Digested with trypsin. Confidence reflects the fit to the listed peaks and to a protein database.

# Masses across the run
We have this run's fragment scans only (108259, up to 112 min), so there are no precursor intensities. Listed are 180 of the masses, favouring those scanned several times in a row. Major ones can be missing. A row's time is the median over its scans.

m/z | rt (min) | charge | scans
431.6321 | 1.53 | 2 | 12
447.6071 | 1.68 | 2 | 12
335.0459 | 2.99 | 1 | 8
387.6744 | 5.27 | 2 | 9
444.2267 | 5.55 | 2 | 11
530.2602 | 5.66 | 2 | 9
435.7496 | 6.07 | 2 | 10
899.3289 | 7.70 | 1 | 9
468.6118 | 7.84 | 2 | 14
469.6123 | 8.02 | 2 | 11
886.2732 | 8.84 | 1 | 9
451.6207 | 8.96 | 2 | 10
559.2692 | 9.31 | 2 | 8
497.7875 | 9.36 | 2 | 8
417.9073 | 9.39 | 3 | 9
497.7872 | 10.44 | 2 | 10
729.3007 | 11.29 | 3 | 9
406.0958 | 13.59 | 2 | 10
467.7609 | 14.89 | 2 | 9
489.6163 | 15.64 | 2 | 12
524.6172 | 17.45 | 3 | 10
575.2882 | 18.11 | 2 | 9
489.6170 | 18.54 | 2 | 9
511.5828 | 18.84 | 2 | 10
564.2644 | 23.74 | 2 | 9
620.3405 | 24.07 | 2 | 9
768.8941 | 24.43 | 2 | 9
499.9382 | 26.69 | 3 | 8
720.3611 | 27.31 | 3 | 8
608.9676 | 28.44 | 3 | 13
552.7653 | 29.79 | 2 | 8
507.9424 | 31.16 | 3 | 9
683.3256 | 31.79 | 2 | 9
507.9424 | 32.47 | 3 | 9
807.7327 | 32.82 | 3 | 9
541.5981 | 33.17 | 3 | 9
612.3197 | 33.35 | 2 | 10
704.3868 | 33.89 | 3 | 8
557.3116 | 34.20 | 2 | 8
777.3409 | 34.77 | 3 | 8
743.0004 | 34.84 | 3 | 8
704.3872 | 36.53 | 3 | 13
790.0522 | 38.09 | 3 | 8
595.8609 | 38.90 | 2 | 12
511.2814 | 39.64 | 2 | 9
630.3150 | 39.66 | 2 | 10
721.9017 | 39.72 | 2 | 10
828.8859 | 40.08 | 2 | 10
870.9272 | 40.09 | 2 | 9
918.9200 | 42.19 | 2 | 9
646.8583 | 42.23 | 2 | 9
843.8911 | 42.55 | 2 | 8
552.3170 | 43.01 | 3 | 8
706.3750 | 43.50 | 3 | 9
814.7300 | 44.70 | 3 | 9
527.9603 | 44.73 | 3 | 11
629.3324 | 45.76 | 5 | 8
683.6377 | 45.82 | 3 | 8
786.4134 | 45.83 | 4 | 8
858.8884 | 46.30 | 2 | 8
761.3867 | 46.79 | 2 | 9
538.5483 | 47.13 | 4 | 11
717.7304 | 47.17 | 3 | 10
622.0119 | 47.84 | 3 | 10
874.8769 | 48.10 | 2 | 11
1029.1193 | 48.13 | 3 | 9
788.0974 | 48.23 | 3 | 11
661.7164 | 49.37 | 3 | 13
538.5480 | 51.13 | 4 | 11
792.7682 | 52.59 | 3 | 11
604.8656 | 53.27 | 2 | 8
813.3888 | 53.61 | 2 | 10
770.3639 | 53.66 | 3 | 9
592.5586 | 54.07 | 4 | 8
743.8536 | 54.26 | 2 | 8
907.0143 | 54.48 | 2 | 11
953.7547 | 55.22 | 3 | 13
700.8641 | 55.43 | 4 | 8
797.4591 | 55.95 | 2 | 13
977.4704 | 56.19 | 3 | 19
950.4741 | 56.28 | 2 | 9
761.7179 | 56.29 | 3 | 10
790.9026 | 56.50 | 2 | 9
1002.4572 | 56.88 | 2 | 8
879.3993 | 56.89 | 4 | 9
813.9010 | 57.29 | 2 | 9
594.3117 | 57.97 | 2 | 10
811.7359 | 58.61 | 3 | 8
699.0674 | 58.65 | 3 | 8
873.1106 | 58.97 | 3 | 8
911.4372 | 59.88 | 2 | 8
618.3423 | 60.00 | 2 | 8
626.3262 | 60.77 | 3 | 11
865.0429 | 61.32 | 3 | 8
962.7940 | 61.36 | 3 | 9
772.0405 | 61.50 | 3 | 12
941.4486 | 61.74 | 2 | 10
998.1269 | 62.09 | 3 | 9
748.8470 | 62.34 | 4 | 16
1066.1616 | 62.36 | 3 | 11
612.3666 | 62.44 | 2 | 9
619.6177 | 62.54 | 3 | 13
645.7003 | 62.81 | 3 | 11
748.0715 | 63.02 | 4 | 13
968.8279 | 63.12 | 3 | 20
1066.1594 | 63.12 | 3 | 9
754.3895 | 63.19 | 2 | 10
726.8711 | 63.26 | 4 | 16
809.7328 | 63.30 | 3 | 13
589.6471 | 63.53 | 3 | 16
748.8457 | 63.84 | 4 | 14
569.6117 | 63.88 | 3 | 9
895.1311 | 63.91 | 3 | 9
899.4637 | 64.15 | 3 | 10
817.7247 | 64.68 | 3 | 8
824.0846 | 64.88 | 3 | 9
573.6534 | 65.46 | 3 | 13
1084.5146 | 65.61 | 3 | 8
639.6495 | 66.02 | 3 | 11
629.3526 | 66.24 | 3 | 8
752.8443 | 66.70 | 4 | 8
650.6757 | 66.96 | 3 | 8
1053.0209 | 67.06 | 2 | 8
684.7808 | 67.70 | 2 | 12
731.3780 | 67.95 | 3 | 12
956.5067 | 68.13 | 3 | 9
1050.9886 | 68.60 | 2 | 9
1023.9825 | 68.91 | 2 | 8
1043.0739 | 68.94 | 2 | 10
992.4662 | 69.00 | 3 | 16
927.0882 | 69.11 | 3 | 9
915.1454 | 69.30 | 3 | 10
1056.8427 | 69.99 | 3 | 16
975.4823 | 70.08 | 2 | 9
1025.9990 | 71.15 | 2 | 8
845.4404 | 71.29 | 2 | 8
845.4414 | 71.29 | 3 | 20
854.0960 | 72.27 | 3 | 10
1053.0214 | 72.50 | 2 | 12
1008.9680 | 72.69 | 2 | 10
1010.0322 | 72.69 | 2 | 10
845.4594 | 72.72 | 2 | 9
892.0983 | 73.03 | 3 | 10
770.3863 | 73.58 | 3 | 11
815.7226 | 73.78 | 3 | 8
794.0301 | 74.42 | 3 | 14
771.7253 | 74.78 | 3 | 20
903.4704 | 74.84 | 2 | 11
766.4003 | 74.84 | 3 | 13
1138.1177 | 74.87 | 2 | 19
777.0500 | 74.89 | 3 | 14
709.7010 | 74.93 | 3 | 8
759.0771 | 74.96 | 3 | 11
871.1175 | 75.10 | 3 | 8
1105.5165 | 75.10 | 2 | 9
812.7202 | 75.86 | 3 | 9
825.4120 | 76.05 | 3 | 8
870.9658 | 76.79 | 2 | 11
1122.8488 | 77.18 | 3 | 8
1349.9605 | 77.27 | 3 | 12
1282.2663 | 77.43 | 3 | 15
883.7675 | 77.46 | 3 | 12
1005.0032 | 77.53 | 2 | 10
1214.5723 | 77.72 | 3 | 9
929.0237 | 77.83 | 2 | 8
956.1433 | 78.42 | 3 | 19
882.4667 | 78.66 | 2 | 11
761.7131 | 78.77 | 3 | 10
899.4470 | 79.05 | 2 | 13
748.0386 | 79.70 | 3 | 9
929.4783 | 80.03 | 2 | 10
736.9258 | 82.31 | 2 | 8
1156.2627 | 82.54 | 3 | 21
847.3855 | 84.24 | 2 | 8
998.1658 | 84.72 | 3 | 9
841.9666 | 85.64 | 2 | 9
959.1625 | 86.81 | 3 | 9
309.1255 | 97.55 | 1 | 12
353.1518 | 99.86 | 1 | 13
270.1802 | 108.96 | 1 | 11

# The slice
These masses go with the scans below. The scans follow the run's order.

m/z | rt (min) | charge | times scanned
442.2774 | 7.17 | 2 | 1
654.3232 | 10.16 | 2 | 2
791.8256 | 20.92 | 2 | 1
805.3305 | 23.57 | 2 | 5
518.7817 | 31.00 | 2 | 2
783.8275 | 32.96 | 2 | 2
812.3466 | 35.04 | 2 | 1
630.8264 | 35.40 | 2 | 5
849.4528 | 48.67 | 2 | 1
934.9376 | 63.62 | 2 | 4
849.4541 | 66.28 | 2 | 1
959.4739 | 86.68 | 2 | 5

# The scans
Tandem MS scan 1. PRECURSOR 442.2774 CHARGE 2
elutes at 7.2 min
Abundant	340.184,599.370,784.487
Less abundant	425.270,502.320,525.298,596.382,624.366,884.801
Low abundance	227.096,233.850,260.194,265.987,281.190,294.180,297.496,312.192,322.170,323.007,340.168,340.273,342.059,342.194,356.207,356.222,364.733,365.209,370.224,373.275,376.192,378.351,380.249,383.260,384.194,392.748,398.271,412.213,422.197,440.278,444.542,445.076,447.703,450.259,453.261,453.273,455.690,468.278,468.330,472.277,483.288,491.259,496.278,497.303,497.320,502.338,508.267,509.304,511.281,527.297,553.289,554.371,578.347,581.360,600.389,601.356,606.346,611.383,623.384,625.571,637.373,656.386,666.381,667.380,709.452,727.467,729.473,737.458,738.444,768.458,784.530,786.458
Ion assignments:
  260.194 y2
  340.184 internal PEI
  373.275 y3
  392.748 y7++
  412.213 internal GKPE
  468.278 internal KPEI
  483.288 a5
  502.320 y4
  511.281 b5
  581.360 y5-H2O
  599.370 y5
  624.366 b6
  709.452 y6-H2O
  727.467 y6
  737.458 b7
  784.487 y7
Assignment: VGKPEIIK
Probability correct: 98%

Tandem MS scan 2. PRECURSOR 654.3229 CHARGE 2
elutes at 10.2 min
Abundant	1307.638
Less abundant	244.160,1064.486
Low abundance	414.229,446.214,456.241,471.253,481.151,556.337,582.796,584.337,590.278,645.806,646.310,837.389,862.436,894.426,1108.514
Ion assignments:
  414.229 b4
  471.253 b5
  584.337 b6
  590.278 y11++
  645.806 precursor-NH3++
  646.310 precursor-NH3++ 13C
  837.389 y7
  862.436 b8
  894.426 y8
  1064.486 b10
  1108.514 y10
  1307.638 precursor
Assignment: KAVDGIYDSDPK
Probability correct: 99%

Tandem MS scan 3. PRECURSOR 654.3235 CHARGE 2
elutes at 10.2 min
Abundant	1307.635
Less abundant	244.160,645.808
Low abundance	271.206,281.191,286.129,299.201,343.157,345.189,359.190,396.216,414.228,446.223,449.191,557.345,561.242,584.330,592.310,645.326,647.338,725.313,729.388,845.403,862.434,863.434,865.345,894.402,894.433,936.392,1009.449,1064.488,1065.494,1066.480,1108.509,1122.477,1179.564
Same precursor as scan 2 and at about the same time. Recurring here: scan 2's b4, b6, b8, b10, y8 and y10.
Ion assignments:
  359.190 y3
  414.228 b4
  446.223 y4
  561.242 y5
  584.330 b6
  645.326 precursor-H2O++
  645.808 precursor-NH3++
  729.388 b7-H2O
  845.403 b8-NH3
  862.434 b8
  894.433 y8
  1009.449 y9
  1064.488 b10
  1065.494 b10 13C
  1108.509 y10
  1179.564 y11
  1307.635 precursor
Assignment: KAVDGIYDSDPK
Probability correct: 99%

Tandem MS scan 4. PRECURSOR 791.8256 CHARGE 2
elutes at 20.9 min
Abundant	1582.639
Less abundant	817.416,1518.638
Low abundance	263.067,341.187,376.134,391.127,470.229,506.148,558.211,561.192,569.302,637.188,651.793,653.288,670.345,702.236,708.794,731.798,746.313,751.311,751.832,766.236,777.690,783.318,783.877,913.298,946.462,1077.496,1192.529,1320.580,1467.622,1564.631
Ion assignments:
  263.067 b2
  341.187 y3
  391.127 b3
  470.229 y4
  506.148 b4
  569.302 y5
  637.188 b5
  651.793 y11-H2O++
  670.345 y6
  702.236 b6-CH4SO
  766.236 b6
  783.318 precursor-NH3++
  817.416 y7
  913.298 b7
  946.462 y8
  1077.496 y9
  1192.529 y10
  1320.580 y11
  1467.622 y12
  1582.639 precursor
Assignment: DM(ox)QDMEFTVEHGK
Probability correct: 99%

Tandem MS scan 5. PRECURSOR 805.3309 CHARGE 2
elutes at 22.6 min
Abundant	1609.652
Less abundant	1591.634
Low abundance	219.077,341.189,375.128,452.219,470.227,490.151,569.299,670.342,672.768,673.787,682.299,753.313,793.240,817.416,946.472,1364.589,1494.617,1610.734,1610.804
Ion assignments: -
Assignment: not identified

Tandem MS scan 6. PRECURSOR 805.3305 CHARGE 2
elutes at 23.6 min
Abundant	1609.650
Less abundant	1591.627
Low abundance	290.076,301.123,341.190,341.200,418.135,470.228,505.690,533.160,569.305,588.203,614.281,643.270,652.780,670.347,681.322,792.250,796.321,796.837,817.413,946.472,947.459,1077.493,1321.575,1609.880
Against scan 4, this peptide measures about 27.01 Da heavier. The peaks in common include scan 4's y3, y4, y5, y6, y7 and y9. Shifted by that mass: scan 4's b2 to 290.076, b3 to 418.135, b4 to 533.160.
Ion assignments:
  290.076 b2
  341.190 y3
  418.135 b3
  470.228 y4
  533.160 b4
  569.305 y5
  670.347 y6
  796.321 precursor-H2O++
  817.413 y7
  1077.493 y9
  1609.650 precursor
Assignment: (carb)-DMQDMEFTVEHGK
Probability correct: 85%

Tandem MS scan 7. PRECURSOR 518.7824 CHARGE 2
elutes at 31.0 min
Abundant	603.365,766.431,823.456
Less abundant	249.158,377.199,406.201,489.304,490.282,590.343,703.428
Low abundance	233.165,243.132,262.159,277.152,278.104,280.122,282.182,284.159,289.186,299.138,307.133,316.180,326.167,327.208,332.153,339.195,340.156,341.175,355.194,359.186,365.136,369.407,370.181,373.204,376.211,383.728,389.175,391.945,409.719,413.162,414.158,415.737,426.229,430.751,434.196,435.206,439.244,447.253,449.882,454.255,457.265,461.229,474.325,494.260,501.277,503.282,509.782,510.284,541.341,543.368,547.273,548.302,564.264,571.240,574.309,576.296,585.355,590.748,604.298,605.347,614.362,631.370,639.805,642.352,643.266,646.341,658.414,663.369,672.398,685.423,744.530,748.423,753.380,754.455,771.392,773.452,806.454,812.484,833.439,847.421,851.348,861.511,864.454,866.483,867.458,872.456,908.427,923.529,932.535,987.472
Ion assignments:
  243.132 internal LE
  249.158 internal YI-CO
  277.152 internal YI
  359.186 y3-H2O
  377.199 y3
  383.728 y6++
  406.201 a5
  434.196 b5
  447.253 internal GYIL
  457.265 internal ILET
  490.282 y4
  509.782 precursor-H2O++
  510.284 precursor-NH3++
  547.273 b6
  585.355 y5-H2O
  603.365 y5
  642.352 b7-H2O
  748.423 y6-H2O
  766.431 y6
  771.392 b8-H2O
  823.456 y7
  872.456 b9-H2O
Assignment: GGVGYILETK
Probability correct: 98%

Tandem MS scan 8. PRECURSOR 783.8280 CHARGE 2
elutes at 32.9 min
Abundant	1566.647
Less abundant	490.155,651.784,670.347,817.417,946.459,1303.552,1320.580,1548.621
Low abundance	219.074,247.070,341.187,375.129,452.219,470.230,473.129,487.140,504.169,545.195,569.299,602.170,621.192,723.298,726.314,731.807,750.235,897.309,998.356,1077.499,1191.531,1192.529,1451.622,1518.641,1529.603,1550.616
Against scan 4, the neutral mass is about 16.00 Da lighter. The peaks in common include that scan's y4, y5, y6, y7, y8, y9, y10 and y11. Moved by the same mass: that scan's b2 to 247.070, b3 to 375.129, b4 to 490.155, b5 to 621.192, b6 to 750.235.
Ion assignments:
  219.074 a2
  247.070 b2
  341.187 y3
  375.129 b3
  452.219 y4-H2O
  470.230 y4
  473.129 b4-NH3
  490.155 b4
  504.169 internal QDME
  569.299 y5
  621.192 b5
  651.784 y11-H2O++
  670.347 y6
  726.314 y12++
  750.235 b6
  817.417 y7
  897.309 b7
  946.459 y8
  998.356 b8
  1077.499 y9
  1192.529 y10
  1303.552 y11-NH3
  1320.580 y11
  1451.622 y12
  1566.647 precursor
Assignment: DMQDMEFTVEHGK
Probability correct: 99%

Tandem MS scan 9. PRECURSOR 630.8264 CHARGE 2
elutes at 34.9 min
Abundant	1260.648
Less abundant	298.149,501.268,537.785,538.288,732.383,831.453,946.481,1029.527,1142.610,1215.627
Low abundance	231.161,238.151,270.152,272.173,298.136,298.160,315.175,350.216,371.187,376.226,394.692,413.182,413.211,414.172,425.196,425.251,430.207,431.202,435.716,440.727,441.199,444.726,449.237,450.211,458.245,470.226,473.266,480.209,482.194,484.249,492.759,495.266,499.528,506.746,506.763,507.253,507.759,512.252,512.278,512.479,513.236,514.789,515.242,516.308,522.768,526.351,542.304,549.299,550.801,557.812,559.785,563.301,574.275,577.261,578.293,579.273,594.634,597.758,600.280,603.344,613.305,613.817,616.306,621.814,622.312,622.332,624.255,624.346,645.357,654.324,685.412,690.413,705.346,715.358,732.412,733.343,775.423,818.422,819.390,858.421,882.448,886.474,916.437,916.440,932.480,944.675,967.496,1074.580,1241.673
Ion assignments:
  298.160 b2-NH3
  413.182 b3-NH3
  430.207 b3
  512.252 b4-NH3
  516.308 y4
  537.785 y9++
  538.288 y9++ 13C
  616.306 b5
  622.312 precursor-NH3++
  645.357 y5
  715.358 y6-NH3
  732.383 y6
  831.453 y7
  858.421 b7
  946.481 y8
  1074.580 y9
  1260.648 precursor
Assignment: WKDVSEIIDR
Probability correct: 99%

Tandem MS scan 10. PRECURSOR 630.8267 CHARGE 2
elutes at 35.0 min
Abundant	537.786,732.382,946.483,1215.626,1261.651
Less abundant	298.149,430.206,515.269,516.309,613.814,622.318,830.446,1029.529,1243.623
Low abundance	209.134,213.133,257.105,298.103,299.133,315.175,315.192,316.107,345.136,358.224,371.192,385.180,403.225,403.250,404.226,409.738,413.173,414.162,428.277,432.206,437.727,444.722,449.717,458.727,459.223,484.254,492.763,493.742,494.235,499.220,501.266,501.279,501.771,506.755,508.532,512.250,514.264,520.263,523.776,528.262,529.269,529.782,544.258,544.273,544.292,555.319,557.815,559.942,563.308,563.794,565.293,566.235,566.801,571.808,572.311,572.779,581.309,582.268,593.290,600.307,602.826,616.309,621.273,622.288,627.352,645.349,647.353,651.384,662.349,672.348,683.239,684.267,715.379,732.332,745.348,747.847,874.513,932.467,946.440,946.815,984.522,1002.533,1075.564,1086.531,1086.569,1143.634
The same precursor as scan 9 and at about the same time. Shared peaks include scan 9's b3, b5, y4, y5, y6, y8 and y9++.
Ion assignments:
  298.149 b2-NH3
  315.175 b2
  403.225 y3
  413.173 b3-NH3
  430.206 b3
  501.279 a4
  512.250 b4-NH3
  516.309 y4
  529.269 b4
  537.786 y9++
  616.309 b5
  622.318 precursor-NH3++
  627.352 y5-H2O
  645.349 y5
  732.382 y6
  745.348 b6
  946.483 y8
  1086.531 b9
Assignment: WKDVSEIIDR
Probability correct: 99%

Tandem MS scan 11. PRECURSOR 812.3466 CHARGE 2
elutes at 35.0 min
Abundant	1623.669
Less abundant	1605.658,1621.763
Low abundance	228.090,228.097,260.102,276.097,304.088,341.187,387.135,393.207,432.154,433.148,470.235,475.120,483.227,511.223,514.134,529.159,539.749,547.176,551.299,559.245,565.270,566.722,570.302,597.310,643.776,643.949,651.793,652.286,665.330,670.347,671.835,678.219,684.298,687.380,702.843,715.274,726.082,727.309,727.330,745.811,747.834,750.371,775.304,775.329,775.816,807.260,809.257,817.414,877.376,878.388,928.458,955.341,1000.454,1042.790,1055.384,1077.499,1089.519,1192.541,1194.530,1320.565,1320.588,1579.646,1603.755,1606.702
Ion assignments:
  276.097 a2
  341.187 y3
  432.154 b3
  470.235 y4
  547.176 b4
  551.299 y5-H2O
  651.793 y11-H2O++
  652.286 y11-NH3++
  670.347 y6
  678.219 b5
  807.260 b6
  817.414 y7
  928.458 y8-H2O
  1055.384 b8
  1077.499 y9
  1192.541 y10
  1320.588 y11
  1623.669 precursor
Assignment: (cam)-DMQDMEFTVEHGK
Probability correct: 35%

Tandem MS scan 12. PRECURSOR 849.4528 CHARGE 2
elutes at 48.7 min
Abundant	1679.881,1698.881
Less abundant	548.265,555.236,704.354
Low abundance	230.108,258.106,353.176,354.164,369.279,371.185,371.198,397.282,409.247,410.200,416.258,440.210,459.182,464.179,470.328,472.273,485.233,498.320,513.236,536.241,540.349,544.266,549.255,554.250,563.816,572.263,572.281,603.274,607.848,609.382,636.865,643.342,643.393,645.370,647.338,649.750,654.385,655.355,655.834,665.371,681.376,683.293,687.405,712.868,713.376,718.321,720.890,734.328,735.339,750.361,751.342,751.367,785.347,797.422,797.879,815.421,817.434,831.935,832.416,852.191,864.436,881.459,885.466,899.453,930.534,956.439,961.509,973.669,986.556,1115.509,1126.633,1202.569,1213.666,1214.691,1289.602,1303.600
Ion assignments:
  230.108 a2
  258.106 b2
  353.176 b3-H2O
  354.164 b3-NH3
  371.198 b3
  485.233 b4
  544.266 a5
  548.265 y6
  554.250 b5-H2O
  555.236 b5-NH3
  563.816 y12++
  572.263 b5
  647.338 y7
  655.355 y14-H2O++
  655.834 y14-NH3++
  704.354 y8
  720.890 y15++
  750.361 b7-H2O
  751.367 b7-NH3
  817.434 y9
  864.436 b8-NH3
  881.459 b8
  930.534 y10
  1126.633 y12
  1213.666 y13
Assignment: QELNSPVILGVSEGAGK
Probability correct: 99%

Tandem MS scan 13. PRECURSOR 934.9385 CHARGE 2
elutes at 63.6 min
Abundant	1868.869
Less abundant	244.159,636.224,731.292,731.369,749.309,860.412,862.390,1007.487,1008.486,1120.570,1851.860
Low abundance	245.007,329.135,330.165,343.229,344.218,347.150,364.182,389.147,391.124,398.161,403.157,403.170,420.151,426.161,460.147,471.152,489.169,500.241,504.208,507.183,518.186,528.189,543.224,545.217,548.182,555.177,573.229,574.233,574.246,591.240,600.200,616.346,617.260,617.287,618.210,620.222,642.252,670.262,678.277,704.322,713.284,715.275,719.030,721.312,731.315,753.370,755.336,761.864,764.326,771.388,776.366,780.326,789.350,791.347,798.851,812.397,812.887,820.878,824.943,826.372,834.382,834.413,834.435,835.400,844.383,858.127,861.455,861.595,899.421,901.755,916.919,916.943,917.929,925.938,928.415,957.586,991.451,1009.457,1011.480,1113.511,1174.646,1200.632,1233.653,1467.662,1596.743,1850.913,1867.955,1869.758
Ion assignments: -
Assignment: no reliable match

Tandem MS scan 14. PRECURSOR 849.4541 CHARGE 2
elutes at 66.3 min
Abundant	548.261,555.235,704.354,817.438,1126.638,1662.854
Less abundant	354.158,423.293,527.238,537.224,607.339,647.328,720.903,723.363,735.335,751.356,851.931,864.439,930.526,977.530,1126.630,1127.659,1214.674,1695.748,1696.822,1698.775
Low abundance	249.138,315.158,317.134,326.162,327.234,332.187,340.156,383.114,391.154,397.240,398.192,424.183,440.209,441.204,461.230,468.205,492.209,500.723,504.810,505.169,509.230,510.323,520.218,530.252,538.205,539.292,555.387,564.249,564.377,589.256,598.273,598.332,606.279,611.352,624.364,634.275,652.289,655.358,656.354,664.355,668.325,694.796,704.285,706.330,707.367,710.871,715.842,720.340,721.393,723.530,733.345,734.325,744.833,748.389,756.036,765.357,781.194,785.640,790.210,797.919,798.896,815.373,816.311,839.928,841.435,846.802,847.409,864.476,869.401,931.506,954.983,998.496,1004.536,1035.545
Same precursor as scan 12, but 18 min later. Recurring here: that scan's y6, y7, y8, y9, y10, y12 and y15++.
Ion assignments:
  315.158 y4-NH3
  332.187 y4
  354.158 b3-NH3
  397.240 internal SPVI
  423.293 internal PVIL
  461.230 y5
  468.205 b4-NH3
  530.252 y6-H2O
  548.261 y6
  555.235 b5-NH3
  598.332 y13-H2O++
  607.339 y13++
  647.328 y7
  652.289 b6-NH3
  655.358 y14-H2O++
  664.355 y14++
  704.354 y8
  720.903 y15++
  751.356 b7-NH3
  817.438 y9
  864.439 b8-NH3
  930.526 y10
  977.530 b9-NH3
  1126.638 y12
Assignment: QELNSPVILGVSEGAGK
Probability correct: 99%

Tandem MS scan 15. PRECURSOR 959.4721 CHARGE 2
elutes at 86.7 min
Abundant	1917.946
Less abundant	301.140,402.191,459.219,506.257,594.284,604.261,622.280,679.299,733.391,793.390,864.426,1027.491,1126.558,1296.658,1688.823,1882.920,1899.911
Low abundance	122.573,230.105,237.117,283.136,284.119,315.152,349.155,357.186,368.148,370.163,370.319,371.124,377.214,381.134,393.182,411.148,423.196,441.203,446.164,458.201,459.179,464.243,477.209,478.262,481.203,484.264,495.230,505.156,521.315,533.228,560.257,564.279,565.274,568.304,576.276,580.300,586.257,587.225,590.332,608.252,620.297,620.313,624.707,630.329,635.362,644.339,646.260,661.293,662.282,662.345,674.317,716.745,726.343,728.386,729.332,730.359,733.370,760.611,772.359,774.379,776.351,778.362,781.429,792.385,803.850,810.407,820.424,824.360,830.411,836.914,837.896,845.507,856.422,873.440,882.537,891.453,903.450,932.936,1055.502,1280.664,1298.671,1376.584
Ion assignments:
  283.136 b3-H2O
  284.119 b3-NH3
  402.191 b4
  441.203 b5-H2O
  459.219 b5
  506.257 y4
  594.284 a6
  604.261 b6-H2O
  620.313 y5
  622.280 b6
  661.293 b7-H2O
  662.282 b7-NH3
  679.299 b7
  730.359 y12++
  733.391 y6
  774.379 b8-H2O
  792.385 b8
  864.426 y7
  873.440 b9-H2O
  891.453 b9
  1027.491 y8
  1126.558 y9
  1296.658 y11
  1688.823 y15
  1917.946 precursor
Assignment: TQATGYGLVYMLNEMVK
Probability correct: 99%

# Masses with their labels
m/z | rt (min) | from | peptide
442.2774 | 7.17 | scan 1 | VGKPEIIK
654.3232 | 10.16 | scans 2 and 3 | KAVDGIYDSDPK
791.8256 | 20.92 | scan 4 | DM(ox)QDMEFTVEHGK
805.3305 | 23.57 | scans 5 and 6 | (carb)-DMQDMEFTVEHGK
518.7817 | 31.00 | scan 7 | GGVGYILETK
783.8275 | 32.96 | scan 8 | DMQDMEFTVEHGK
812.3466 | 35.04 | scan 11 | (cam)-DMQDMEFTVEHGK (only a guess)
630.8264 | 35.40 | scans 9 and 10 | WKDVSEIIDR
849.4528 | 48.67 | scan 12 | QELNSPVILGVSEGAGK
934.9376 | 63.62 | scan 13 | unknown
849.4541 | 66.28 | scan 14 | QELNSPVILGVSEGAGK
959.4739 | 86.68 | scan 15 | TQATGYGLVYMLNEMVK